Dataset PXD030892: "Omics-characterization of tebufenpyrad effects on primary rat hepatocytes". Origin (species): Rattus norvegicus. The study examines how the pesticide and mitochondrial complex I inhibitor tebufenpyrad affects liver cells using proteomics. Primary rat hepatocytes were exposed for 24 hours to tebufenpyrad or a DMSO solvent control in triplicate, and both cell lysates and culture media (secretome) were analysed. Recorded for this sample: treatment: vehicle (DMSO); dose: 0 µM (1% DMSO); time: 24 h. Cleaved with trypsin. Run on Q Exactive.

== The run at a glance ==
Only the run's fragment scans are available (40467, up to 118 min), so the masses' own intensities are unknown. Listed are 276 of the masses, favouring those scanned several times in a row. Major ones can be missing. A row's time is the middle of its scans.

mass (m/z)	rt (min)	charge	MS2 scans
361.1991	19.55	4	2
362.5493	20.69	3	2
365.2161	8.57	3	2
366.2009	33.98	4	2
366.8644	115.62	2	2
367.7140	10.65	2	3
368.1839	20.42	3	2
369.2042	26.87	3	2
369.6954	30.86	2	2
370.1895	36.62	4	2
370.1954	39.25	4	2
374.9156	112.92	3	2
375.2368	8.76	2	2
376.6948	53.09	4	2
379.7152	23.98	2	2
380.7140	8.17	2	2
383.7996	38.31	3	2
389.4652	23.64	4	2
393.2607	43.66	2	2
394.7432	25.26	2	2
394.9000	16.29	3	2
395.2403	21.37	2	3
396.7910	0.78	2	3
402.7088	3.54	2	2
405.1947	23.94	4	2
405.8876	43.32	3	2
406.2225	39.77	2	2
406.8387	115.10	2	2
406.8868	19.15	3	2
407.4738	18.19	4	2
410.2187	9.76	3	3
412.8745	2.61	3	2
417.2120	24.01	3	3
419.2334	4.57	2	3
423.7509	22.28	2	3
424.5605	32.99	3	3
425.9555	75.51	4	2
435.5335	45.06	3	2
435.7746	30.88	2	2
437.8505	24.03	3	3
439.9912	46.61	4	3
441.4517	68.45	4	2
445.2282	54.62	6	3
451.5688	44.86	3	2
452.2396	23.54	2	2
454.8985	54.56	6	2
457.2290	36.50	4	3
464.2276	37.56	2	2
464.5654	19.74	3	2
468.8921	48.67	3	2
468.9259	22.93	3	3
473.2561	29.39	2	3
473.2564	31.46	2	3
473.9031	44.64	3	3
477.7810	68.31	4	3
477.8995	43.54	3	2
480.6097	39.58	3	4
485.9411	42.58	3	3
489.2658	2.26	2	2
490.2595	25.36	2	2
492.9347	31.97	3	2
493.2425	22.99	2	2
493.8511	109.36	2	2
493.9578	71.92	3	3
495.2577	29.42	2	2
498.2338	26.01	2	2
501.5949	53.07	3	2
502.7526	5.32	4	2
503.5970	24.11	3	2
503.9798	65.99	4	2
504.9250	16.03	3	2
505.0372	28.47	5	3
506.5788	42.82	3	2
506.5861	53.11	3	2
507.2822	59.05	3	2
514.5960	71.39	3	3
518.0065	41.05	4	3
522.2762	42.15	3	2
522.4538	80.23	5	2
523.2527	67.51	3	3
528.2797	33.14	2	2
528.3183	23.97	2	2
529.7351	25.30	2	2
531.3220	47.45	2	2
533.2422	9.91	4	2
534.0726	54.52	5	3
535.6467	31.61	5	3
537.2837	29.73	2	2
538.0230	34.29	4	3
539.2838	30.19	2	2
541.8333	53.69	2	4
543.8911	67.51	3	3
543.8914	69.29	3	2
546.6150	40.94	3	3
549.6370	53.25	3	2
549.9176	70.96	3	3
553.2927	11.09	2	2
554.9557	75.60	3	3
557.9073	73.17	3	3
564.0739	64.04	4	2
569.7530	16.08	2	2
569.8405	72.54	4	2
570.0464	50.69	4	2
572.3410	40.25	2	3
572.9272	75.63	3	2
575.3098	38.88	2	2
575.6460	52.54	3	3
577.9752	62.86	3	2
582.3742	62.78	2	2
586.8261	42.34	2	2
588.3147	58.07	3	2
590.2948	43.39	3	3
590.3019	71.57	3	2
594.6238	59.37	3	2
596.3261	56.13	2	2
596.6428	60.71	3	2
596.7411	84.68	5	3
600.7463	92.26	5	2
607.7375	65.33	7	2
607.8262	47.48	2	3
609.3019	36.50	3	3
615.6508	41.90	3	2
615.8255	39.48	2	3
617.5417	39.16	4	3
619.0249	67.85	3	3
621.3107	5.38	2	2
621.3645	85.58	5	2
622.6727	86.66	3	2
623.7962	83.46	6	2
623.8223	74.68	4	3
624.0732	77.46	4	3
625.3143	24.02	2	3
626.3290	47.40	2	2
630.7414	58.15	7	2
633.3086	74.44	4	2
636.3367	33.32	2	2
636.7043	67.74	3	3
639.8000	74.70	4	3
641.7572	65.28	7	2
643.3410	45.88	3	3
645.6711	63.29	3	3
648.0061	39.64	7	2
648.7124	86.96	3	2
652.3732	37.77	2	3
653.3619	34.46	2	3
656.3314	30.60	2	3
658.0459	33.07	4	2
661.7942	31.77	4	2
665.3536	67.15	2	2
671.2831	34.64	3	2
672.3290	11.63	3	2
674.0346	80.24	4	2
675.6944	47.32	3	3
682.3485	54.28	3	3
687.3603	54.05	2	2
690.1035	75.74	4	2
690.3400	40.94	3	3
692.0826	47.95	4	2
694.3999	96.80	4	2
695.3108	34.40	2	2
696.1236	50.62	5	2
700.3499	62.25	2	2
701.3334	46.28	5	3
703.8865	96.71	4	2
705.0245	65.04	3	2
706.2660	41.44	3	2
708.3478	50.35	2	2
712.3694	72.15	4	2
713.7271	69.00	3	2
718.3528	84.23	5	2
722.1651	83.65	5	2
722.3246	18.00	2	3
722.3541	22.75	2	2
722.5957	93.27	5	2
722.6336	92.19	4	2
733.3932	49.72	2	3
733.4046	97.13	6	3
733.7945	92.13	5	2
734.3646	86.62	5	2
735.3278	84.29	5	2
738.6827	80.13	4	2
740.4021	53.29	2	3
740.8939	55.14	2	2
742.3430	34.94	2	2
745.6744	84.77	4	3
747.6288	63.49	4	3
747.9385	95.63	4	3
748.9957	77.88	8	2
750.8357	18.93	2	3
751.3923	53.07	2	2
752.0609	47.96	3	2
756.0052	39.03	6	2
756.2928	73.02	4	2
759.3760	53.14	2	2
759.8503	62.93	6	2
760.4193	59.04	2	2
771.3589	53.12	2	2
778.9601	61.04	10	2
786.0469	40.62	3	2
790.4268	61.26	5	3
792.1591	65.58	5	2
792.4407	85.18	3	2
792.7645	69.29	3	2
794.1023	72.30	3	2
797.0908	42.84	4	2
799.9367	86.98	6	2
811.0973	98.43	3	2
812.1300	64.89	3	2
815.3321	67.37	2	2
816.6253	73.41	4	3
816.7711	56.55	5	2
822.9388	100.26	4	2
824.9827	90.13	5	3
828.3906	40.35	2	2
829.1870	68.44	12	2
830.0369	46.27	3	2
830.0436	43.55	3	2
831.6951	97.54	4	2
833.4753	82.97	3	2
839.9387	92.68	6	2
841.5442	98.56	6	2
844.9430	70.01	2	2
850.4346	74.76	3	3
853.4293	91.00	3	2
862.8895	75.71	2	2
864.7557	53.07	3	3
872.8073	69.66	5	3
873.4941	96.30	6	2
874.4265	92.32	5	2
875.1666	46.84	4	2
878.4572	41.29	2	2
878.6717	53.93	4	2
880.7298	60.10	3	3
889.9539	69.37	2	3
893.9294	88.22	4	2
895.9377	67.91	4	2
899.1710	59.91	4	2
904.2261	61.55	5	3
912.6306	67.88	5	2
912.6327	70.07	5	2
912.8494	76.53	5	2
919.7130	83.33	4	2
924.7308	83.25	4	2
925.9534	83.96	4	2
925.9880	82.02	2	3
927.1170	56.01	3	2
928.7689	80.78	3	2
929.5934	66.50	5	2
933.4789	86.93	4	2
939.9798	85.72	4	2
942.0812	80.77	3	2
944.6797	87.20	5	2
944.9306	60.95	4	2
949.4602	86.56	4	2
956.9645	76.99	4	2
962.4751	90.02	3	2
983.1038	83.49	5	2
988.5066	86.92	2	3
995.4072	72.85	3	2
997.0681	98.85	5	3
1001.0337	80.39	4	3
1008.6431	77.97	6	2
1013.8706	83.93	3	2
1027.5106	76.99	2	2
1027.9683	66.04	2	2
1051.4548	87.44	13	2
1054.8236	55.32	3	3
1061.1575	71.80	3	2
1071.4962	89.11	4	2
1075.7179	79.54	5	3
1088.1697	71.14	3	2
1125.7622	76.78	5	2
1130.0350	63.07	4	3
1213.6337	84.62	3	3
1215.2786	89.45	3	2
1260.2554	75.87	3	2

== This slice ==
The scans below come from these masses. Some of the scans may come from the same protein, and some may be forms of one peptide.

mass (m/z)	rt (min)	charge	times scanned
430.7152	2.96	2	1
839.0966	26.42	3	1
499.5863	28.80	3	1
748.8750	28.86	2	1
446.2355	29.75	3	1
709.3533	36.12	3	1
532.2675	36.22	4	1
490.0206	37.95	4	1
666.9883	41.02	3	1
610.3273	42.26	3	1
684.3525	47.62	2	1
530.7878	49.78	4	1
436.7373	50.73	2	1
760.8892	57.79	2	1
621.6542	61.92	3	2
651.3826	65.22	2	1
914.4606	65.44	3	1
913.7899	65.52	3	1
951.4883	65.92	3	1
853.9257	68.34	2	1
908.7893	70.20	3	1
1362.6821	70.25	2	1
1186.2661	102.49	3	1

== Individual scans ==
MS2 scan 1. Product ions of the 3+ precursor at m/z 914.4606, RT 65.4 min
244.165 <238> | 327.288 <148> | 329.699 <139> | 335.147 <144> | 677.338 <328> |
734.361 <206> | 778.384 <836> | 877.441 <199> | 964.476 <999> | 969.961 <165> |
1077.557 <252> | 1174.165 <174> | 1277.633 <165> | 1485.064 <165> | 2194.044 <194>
First choice: M(ox)SVSTLVLQEGATEAEISVTSTQWR as its M+2 isotope
P(correct): 90%
Alternative assignments: none found
From: Protein AMBP (Ambp, Q64240)
Peak annotations: 677.34 (y5), 734.36 (b7), 778.38 (y6), 877.44 (y7), 964.48 (y8), 1077.56 (y9), 1277.63 (y11)

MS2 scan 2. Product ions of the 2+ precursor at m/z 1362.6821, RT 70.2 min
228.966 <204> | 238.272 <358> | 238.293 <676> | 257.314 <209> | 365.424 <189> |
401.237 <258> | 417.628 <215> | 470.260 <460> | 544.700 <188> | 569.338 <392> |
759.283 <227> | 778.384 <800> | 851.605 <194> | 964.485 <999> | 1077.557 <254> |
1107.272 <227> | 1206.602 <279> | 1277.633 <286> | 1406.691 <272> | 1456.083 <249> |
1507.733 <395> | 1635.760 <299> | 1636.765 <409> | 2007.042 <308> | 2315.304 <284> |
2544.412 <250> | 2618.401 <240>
First choice: MSVSTLVLQEGATEAEISVTSTQWR as its M+1 isotope
P(correct): 90%
Alternative assignments: none found
From: Protein AMBP (Ambp, Q64240)
Peak annotations: 401.24 (VSTL internal), 470.26 (VLQE internal), 778.38 (y6), 964.49 (y8), 1077.56 (y9), 1206.60 (y10), 1277.63 (y11), 1406.69 (y12), 1507.73 (y13)

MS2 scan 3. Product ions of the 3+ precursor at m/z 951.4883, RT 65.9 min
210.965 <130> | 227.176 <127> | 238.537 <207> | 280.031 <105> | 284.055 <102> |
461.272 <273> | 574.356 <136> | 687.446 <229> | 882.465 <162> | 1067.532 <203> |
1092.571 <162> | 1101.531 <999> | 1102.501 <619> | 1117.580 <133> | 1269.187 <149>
First choice: MSVSTLVLQEGATEAEISVTSTQWRK as its M+1 isotope
P(correct): 60%
Alternative assignments: none found
From: Protein AMBP (Ambp, Q64240), if the peptide is right
Peak annotations: 882.47 (y16++), 1067.53 (y19++), 1092.57 (y9)

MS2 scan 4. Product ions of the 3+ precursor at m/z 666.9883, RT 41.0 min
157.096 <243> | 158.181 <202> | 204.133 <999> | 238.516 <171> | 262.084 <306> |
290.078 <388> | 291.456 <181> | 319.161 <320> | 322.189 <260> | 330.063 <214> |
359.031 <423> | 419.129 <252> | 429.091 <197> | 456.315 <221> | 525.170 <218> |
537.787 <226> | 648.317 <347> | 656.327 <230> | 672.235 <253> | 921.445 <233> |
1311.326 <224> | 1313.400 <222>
First choice: GVC(cam)EEISGVYQKTDIDGK as its M+1 isotope
P(correct): 60%
Alternative assignments: none found
From: Protein AMBP (Ambp, Q64240), if the peptide is right
Peak annotations: 157.10 (b2), 204.13 (y2), 319.16 (y3), 648.32 (y6)

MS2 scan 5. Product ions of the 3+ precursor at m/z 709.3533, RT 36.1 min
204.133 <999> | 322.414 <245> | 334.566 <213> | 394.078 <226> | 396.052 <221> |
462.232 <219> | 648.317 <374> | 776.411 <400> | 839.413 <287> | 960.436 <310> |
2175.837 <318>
First choice: KGVC(cam)EEISGVYQKTDIDGK
P(correct): 60%
Alternative assignments: none found
From: Protein AMBP (Ambp, Q64240), if the peptide is right
Peak annotations: 204.13 (y2), 648.32 (y6), 776.41 (y7), 960.44 (b9)

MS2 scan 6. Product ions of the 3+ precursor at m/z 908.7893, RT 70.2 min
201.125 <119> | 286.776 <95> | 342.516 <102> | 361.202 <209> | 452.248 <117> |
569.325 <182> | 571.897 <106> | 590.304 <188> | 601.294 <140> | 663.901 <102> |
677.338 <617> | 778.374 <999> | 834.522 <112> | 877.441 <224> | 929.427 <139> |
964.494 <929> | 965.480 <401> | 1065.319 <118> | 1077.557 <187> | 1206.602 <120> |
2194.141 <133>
First choice: MSVSTLVLQEGATEAEISVTSTQWR as its M+1 isotope
P(correct): 85%
Alternative assignments: none found
From: Protein AMBP (Ambp, Q64240)
Peak annotations: 201.13 (IS internal), 361.20 (y2), 590.30 (y4), 601.29 (b6-H2O), 677.34 (y5), 778.37 (y6), 877.44 (y7), 964.49 (y8), 1077.56 (y9), 1206.60 (y10)

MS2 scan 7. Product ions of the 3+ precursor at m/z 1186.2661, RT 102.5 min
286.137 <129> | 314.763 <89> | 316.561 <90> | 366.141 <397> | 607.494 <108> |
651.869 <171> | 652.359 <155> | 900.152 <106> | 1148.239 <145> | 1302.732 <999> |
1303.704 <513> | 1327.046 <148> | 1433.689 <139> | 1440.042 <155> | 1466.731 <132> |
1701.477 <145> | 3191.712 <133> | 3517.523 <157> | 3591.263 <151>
First choice: AVDTTGAGDSFVGALAFYLAYYPSLSLEEMLKR as its M+1 isotope
P(correct): 60%
Alternative assignments: none found
From: Ribokinase (Rbks, A6HA35), if the peptide is right
Peak annotations: 286.14 (b3), 651.87 (y11++), 1302.73 (y11), 1433.69 (b16)

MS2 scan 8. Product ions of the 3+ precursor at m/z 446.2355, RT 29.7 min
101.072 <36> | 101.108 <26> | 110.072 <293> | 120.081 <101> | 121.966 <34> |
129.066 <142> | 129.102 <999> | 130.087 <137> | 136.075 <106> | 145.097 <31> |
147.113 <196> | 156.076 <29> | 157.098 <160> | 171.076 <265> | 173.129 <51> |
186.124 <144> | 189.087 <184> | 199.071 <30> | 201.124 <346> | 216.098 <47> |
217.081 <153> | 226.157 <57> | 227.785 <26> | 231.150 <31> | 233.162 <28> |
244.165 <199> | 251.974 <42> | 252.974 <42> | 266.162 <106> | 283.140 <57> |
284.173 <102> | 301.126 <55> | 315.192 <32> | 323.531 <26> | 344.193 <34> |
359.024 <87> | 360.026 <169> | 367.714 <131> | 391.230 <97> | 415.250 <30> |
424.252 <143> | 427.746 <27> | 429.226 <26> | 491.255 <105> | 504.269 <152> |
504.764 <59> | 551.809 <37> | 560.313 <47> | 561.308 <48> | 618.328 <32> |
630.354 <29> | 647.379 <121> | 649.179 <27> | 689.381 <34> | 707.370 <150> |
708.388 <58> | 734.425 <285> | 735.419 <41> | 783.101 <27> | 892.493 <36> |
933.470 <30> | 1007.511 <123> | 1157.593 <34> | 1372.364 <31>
First choice: TDIDGKFLYHK
P(correct): 99%
Alternative assignments: none found
From: Protein AMBP (Ambp, Q64240)
Peak annotations: 101.11 (imm(K)), 110.07 (imm(H)), 120.08 (imm(F)), 129.10 (y1-H2O), 130.09 (y1-NH3), 136.08 (imm(Y)), 147.11 (y1), 189.09 (a2), 199.07 (b2-H2O), 217.08 (b2), 266.16 (y2-H2O), 284.17 (y2), 429.23 (y3-H2O), 504.27 (y8++), 551.81 (y9-H2O++), 560.31 (y4), 618.33 (y10++), 892.49 (y7), 1007.51 (y8)

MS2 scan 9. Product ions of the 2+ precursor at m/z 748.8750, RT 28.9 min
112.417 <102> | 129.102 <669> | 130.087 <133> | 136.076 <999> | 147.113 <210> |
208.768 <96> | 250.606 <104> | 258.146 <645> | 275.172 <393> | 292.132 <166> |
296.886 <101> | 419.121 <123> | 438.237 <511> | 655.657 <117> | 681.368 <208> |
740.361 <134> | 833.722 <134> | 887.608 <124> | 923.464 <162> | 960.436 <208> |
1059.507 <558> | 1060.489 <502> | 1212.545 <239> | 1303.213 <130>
First choice: KGVC(cam)EEISGVYQK
P(correct): 99%
Alternative assignments: none found
From: Protein AMBP (Ambp, Q64240)
Peak annotations: 129.10 (y1-H2O), 130.09 (y1-NH3), 136.08 (imm(Y)), 147.11 (y1), 258.15 (y2-NH3), 275.17 (y2), 292.13 (YQ internal), 419.12 (C(cam)EE internal), 438.24 (y3), 681.37 (y6), 740.36 (prec-NH3++), 960.44 (b9), 1059.51 (b10), 1212.55 (y10)

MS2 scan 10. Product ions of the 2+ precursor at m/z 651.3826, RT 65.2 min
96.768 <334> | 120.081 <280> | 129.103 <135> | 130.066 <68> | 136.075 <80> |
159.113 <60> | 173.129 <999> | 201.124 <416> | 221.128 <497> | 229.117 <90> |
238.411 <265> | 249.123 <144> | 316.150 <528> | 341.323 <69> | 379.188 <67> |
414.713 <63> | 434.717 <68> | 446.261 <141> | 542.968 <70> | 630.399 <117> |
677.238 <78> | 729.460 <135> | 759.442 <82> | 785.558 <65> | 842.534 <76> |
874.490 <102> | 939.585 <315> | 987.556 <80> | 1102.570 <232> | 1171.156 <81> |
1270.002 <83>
First choice: TFNPLVVVGLSR
P(correct): 90%
Alternative assignments: none found
From: Coagulation factor V (F5, A0A0G2K3W2)
Peak annotations: 120.08 (imm(F)), 221.13 (a2), 249.12 (b2), 630.40 (y6), 729.46 (y7), 842.53 (y8), 939.59 (y9)

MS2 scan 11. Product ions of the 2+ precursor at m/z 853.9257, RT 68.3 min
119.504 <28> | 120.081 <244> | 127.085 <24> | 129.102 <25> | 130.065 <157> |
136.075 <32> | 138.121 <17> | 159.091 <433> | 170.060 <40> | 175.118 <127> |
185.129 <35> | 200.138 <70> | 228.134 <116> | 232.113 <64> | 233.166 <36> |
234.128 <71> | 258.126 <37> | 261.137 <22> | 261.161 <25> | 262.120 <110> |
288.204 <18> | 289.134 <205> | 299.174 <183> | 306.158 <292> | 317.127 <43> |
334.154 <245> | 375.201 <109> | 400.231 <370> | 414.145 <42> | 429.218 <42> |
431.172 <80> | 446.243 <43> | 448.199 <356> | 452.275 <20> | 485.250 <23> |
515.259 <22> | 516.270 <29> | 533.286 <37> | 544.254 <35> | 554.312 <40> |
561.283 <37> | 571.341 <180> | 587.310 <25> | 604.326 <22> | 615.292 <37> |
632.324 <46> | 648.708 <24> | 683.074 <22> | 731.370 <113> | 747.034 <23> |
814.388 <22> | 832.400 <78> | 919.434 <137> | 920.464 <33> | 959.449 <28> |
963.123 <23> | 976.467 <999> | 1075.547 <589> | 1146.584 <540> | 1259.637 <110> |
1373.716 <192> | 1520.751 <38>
First choice: WFNLAVGSTC(cam)PWLR
P(correct): 99%
Alternative assignments: none found
From: Protein AMBP (Ambp, Q64240)
Peak annotations: 120.08 (imm(F)), 159.09 (imm(W)), 175.12 (y1), 185.13 (LA internal), 200.14 (NL-CO internal), 228.13 (NL internal), 262.12 (FN internal), 288.20 (y2), 299.17 (NLA internal), 306.16 (a2), 334.15 (b2), 375.20 (FNL internal), 431.17 (b3-NH3), 446.24 (FNLA internal), 448.20 (b3), 533.29 (a4), 544.25 (b4-NH3), 554.31 (y4-NH3), 561.28 (b4), 571.34 (y4), 604.33 (a5), 615.29 (b5-NH3), 632.32 (b5), 731.37 (y5), 814.39 (y6-H2O), 832.40 (y6), 919.43 (y7), 959.45 (b9-NH3), 976.47 (y8), 1075.55 (y9), 1146.58 (y10), 1259.64 (y11), 1373.72 (y12), 1520.75 (y13)

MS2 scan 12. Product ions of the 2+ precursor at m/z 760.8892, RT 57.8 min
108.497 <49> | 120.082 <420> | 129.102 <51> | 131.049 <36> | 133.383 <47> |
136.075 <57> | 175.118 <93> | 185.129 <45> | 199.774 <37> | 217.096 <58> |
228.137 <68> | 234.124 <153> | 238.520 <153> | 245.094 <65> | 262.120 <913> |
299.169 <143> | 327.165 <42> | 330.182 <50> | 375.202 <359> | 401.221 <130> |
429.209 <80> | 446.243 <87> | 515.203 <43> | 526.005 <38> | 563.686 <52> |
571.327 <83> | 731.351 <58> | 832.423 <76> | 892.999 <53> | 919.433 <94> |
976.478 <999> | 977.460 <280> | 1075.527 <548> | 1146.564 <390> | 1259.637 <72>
Against scan 11, the neutral mass is about 186.07 Da lighter. The peaks in common include that scan's y1, y4, y7, y8, y9, y10 and y11. Moved by the same mass: that scan's b3 to 262.12 (b2 here), b4 to 375.20 (b3 here), b5 to 446.24 (b4 here).
First choice: FNLAVGSTC(cam)PWLR
P(correct): 99%
Alternative assignments: none found
From: Protein AMBP (Ambp, Q64240)
Peak annotations: 120.08 (imm(F)), 175.12 (y1), 185.13 (LA internal), 234.12 (a2), 245.09 (b2-NH3), 262.12 (b2), 299.17 (NLA internal), 375.20 (b3), 429.21 (b4-NH3), 446.24 (b4), 571.33 (y4), 832.42 (y6), 919.43 (y7), 976.48 (y8), 1075.53 (y9), 1146.56 (y10), 1259.64 (y11)

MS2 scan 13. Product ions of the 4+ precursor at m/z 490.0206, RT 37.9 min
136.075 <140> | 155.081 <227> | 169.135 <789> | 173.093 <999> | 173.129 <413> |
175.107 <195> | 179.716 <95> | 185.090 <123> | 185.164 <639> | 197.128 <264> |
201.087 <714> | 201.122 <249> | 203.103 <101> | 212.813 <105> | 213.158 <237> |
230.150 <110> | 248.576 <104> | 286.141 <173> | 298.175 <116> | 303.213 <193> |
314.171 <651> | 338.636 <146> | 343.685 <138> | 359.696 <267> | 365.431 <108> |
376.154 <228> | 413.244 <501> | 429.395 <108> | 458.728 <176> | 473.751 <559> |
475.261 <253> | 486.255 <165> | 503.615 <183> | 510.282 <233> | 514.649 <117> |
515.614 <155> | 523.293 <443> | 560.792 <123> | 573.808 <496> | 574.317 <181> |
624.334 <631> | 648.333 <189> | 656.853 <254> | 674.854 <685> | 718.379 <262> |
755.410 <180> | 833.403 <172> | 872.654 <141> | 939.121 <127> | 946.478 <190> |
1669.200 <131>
First choice: AEIVPVTTTVLDDKGDRK
P(correct): 99%
Alternative assignments: none found
From: 3-ketoacyl-CoA thiolase A, peroxisomal (Acaa1a, P21775) (or a close relative)
Peak annotations: 169.14 (VP-CO internal), 173.09 (a2), 173.13 (VT-CO internal), 175.11 (TT-CO internal), 185.09 (TT-H2O internal), 185.16 (IV-CO internal), 197.13 (VP internal), 201.09 (b2), 201.12 (VT internal), 203.10 (TT internal), 213.16 (IV internal), 298.18 (PVT internal), 303.21 (y2), 314.17 (b3), 359.70 (y6++), 413.24 (b4), 473.75 (y8++), 475.26 (y4), 510.28 (b5), 515.61 (y14+++), 523.29 (y9++), 573.81 (y10++), 624.33 (y11++), 674.85 (y12++), 718.38 (y6), 833.40 (y7), 946.48 (y8)

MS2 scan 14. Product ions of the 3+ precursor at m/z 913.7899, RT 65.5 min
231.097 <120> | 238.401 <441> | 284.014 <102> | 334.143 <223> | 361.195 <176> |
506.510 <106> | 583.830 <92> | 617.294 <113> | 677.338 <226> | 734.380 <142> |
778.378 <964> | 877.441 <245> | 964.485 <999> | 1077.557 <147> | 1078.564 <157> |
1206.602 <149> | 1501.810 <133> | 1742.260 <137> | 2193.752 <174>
First choice: M(ox)SVSTLVLQEGATEAEISVTSTQWR
P(correct): 90%
Alternative assignments: none found
From: Protein AMBP (Ambp, Q64240)
Peak annotations: 231.10 (TE internal), 334.14 (b3), 361.20 (y2), 617.29 (b6-H2O), 677.34 (y5), 734.38 (b7), 778.38 (y6), 877.44 (y7), 964.49 (y8), 1077.56 (y9), 1078.56 (y9 iso1), 1206.60 (y10)

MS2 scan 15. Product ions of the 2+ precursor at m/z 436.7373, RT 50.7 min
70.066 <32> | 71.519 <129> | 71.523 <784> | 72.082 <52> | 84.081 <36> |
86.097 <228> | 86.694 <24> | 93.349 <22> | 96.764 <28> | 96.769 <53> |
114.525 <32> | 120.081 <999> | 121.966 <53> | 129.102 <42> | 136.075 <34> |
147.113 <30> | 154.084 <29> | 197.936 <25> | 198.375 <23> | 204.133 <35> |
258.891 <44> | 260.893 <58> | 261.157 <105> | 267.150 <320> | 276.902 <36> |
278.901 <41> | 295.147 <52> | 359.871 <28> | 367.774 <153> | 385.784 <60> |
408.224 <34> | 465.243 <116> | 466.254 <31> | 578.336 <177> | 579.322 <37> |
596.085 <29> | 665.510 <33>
First choice: FFIGFGGK
P(correct): 99%
Alternative assignments: none found
From: Ribokinase (Rbks, A6HA35)
Peak annotations: 84.08 (imm(K-NH3)), 86.10 (imm(L/I)), 120.08 (imm(F)), 129.10 (y1-H2O), 147.11 (y1), 204.13 (y2), 261.16 (y3), 267.15 (a2), 295.15 (b2), 408.22 (b3), 465.24 (b4), 578.34 (y6)

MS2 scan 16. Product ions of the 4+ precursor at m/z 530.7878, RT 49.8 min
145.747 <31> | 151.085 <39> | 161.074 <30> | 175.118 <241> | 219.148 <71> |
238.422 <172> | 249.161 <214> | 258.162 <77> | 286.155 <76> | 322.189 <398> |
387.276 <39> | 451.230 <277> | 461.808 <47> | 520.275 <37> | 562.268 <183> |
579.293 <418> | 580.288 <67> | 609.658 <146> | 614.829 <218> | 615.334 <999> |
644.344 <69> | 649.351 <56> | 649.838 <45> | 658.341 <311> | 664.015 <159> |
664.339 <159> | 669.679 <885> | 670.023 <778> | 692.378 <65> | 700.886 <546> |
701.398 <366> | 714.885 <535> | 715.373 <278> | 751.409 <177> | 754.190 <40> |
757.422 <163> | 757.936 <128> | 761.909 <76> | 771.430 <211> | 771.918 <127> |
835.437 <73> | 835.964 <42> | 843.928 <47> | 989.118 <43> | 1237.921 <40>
First choice: LYGREPQLRDSLLQEFR
P(correct): 99%
Alternative assignments: none found
From: Protein AMBP (Ambp, Q64240)
Peak annotations: 175.12 (y1), 249.16 (a2), 322.19 (y2), 451.23 (y3), 562.27 (y4-NH3), 579.29 (y4), 614.83 (b10++), 615.33 (y15+++), 649.35 (b16+++), 649.84 (b11-NH3++), 658.34 (b11++), 669.68 (y16+++), 692.38 (y5), 714.89 (b12++), 751.41 (y12++), 771.43 (b13++)

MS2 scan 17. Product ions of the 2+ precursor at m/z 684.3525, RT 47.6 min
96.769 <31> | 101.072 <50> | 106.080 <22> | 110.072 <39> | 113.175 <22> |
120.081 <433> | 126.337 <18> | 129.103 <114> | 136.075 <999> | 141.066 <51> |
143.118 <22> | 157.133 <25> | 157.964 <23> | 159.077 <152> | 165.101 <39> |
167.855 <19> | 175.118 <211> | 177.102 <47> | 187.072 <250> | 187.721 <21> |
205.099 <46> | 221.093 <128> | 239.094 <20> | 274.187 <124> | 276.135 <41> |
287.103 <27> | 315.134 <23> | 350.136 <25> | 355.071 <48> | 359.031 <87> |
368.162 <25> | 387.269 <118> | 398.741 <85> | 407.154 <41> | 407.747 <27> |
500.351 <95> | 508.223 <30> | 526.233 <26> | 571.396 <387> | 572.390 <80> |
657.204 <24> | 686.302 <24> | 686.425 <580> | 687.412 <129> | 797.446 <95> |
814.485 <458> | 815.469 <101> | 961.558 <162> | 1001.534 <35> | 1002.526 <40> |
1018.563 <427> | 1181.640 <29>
First choice: ADPTHWC(cam)LLVR
P(correct): 90%
Alternative assignments: none found
From: Cleavage and polyadenylation specific factor 1 (Cpsf1, A0A0G2JYV2)
Peak annotations: 110.07 (imm(H)), 159.08 (a2), 175.12 (y1), 187.07 (b2), 274.19 (y2), 387.27 (y3), 500.35 (y4), 1181.64 (y9)

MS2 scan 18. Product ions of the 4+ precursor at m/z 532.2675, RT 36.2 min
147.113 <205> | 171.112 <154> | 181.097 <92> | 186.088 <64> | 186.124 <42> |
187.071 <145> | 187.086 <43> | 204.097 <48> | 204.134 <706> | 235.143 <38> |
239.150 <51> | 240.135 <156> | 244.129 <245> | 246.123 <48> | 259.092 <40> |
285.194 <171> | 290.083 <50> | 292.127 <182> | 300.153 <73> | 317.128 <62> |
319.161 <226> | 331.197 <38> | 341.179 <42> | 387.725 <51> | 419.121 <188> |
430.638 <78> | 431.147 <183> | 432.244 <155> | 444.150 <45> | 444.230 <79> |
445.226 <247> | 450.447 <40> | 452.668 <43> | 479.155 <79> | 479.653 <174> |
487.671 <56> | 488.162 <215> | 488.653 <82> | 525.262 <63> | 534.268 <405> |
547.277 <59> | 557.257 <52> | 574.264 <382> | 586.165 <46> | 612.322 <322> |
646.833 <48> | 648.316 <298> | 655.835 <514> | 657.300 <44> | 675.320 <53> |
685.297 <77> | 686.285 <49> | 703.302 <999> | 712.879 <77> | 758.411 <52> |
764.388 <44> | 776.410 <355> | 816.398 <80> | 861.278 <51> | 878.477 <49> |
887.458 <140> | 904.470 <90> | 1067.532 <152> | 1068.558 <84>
Relative to scan 9, the neutral mass is about 629.31 Da heavier. Shared peaks include scan 9's y1. Moved by the same mass: scan 9's y2 to 904.47 (y8 here), y3 to 1067.53 (y9 here).
First choice: KGVC(cam)EEISGVYQKTDIDGK
P(correct): 99%
Alternative assignments: none found
From: Protein AMBP (Ambp, Q64240)
Peak annotations: 147.11 (y1), 186.12 (b2), 204.13 (y2), 244.13 (SGV internal), 259.09 (EE internal), 285.19 (b3), 290.08 (C(cam)E internal), 292.13 (YQ internal), 317.13 (GVC(cam) internal), 319.16 (y3), 419.12 (C(cam)EE internal), 432.24 (y4), 444.23 (y8-NH3++), 445.23 (b4), 525.26 (y9-H2O++), 534.27 (y9++), 547.28 (y5), 574.26 (b5), 612.32 (y11++), 646.83 (y12-H2O++), 648.32 (y6), 655.84 (y12++), 685.30 (b6-H2O), 686.29 (b6-NH3), 703.30 (b6), 758.41 (y7-H2O), 776.41 (y7), 816.40 (b7), 887.46 (y8-NH3), 904.47 (y8), 1067.53 (y9)

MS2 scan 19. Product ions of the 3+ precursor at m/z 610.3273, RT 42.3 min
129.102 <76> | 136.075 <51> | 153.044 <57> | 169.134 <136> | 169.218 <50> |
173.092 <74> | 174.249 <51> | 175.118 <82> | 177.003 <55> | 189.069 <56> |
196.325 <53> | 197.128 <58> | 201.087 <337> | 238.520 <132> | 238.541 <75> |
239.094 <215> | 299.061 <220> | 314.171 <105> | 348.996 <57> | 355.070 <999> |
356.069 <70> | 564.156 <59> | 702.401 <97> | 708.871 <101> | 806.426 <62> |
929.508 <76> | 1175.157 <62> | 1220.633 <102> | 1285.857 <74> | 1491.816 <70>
Against scan 13, the neutral mass is about 128.09 Da lighter. Shared peaks include that scan's b2 and b3. Shifted by that mass: that scan's y2 to 175.12 (y1 here).
First choice: AEIVPVTTTVLDDKGDR
P(correct): 90%
Alternative assignments: none found
From: 3-ketoacyl-CoA thiolase A, peroxisomal (Acaa1a, P21775) (or a close relative)
Peak annotations: 173.09 (a2), 175.12 (y1), 201.09 (b2), 314.17 (b3), 708.87 (y13++), 806.43 (y15-NH3++)

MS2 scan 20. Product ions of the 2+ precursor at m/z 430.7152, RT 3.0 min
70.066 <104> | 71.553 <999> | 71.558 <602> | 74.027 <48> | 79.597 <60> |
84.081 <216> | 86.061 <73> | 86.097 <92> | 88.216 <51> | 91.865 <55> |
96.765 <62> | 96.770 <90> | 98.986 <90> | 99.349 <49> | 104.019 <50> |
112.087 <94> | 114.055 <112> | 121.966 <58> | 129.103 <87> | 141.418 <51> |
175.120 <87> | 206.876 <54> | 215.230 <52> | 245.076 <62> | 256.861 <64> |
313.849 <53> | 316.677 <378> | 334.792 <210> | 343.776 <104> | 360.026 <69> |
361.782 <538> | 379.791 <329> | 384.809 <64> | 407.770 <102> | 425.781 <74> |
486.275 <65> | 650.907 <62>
First choice: no confident match

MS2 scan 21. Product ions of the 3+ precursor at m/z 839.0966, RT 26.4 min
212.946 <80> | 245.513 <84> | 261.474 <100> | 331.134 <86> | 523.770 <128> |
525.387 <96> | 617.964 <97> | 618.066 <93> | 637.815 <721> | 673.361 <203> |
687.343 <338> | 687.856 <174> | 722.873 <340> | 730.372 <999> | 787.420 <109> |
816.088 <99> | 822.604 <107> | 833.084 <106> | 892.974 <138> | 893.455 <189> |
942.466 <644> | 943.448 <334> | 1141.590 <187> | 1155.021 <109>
First choice: none found

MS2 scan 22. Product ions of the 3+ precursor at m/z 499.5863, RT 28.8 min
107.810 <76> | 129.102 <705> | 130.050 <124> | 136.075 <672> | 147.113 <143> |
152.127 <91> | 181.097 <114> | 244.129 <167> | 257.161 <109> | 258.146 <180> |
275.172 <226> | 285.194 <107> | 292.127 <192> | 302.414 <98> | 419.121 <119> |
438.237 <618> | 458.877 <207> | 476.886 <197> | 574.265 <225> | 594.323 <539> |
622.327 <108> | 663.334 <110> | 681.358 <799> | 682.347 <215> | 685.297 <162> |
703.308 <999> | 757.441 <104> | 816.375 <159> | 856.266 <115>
The same neutral mass as scan 9, at another charge and at about the same time. The peaks in common include scan 9's y1, y2, y3 and y6.
First choice: KGVC(cam)EEISGVYQK
P(correct): 99%
Alternative assignments: none found
From: Protein AMBP (Ambp, Q64240)
Peak annotations: 129.10 (y1-H2O), 136.08 (imm(Y)), 147.11 (y1), 244.13 (SGV internal), 257.16 (y2-H2O), 258.15 (y2-NH3), 275.17 (y2), 285.19 (b3), 292.13 (YQ internal), 419.12 (C(cam)EE internal), 438.24 (y3), 574.27 (b5), 594.32 (y5), 681.36 (y6), 685.30 (b6-H2O), 703.31 (b6)

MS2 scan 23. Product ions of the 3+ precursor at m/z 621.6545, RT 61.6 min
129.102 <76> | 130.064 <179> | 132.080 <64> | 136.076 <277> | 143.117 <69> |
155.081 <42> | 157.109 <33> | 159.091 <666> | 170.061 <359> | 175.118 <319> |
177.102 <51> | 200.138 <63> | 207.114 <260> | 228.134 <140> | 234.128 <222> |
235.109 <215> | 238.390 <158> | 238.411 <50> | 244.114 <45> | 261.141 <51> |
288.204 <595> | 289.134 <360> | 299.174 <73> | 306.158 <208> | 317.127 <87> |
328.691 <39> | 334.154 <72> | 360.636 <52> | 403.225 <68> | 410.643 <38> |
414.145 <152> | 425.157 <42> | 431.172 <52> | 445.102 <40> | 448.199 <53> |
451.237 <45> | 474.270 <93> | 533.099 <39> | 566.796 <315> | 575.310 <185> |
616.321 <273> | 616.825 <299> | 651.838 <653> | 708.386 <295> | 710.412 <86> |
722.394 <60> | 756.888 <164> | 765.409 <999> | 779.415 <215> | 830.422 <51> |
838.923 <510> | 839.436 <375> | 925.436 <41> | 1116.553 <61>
Relative to scan 11, this peptide measures about 156.10 Da heavier. Shared peaks include that scan's b2, b3 and y1.
First choice: WFNLAVGSTC(cam)PWLRR
P(correct): 99%
Alternative assignments: none found
From: Protein AMBP (Ambp, Q64240)
Peak annotations: 157.11 (y1-H2O), 159.09 (imm(W)), 175.12 (y1), 200.14 (NL-CO internal), 228.13 (NL internal), 306.16 (a2), 334.15 (b2), 431.17 (b3-NH3), 448.20 (b3), 566.80 (y9++), 616.32 (y10++), 616.83 (y10++ iso1), 651.84 (y11++), 708.39 (y12++), 710.41 (y5-NH3), 756.89 (y13-NH3++), 765.41 (y13++), 830.42 (y14-NH3++), 838.92 (y14++)

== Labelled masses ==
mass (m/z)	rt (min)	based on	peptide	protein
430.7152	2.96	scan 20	not assigned	-
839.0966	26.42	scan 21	not assigned	-
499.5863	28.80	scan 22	KGVC(cam)EEISGVYQK	Ambp
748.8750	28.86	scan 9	KGVC(cam)EEISGVYQK	Ambp
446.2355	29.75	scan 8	TDIDGKFLYHK	Ambp
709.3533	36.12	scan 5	KGVC(cam)EEISGVYQKTDIDGK (uncertain)	Ambp, if the peptide is right
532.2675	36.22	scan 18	KGVC(cam)EEISGVYQKTDIDGK	Ambp
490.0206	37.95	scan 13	AEIVPVTTTVLDDKGDRK	Acaa1a (or a close relative)
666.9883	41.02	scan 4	GVC(cam)EEISGVYQKTDIDGK as its M+1 isotope (uncertain)	Ambp, if the peptide is right
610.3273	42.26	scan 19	AEIVPVTTTVLDDKGDR	Acaa1a (or a close relative)
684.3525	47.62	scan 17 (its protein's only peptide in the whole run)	ADPTHWC(cam)LLVR	Cpsf1 (rests on one peptide)
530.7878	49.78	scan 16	LYGREPQLRDSLLQEFR	Ambp
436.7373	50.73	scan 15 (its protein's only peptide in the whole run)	FFIGFGGK	Rbks (rests on one peptide)
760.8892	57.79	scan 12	FNLAVGSTC(cam)PWLR	Ambp
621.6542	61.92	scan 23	WFNLAVGSTC(cam)PWLRR	Ambp
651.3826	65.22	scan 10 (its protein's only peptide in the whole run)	TFNPLVVVGLSR	Coagulation factor V (A0A0G2K3W2) (rests on one peptide)
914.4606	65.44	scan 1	M(ox)SVSTLVLQEGATEAEISVTSTQWR as its M+2 isotope	Ambp
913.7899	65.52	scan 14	M(ox)SVSTLVLQEGATEAEISVTSTQWR	Ambp
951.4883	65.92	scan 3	MSVSTLVLQEGATEAEISVTSTQWRK as its M+1 isotope (uncertain)	Ambp, if the peptide is right
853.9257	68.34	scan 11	WFNLAVGSTC(cam)PWLR	Ambp
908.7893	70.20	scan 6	MSVSTLVLQEGATEAEISVTSTQWR as its M+1 isotope	Ambp
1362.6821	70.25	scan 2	MSVSTLVLQEGATEAEISVTSTQWR as its M+1 isotope	Ambp
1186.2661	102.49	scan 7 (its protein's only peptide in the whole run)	AVDTTGAGDSFVGALAFYLAYYPSLSLEEMLKR as its M+1 isotope (uncertain)	Rbks, if the peptide is right (rests on one peptide)

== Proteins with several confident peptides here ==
- Scans 1, 2, 6, 8, 9, 11, 12, 14, 16, 18, 22 and 23: 8 peptides of Protein AMBP (Ambp, Q64240). These scans cover residues 43-57, 62-110 and 149-165 of its 349 residues. Scans 3, 4 and 5 may belong here too.
- Scans 13 and 19: 2 peptides of 3-ketoacyl-CoA thiolase A, peroxisomal (Acaa1a, P21775). These scans cover residues 231-248 of its 434 residues. Each could also come from a close relative.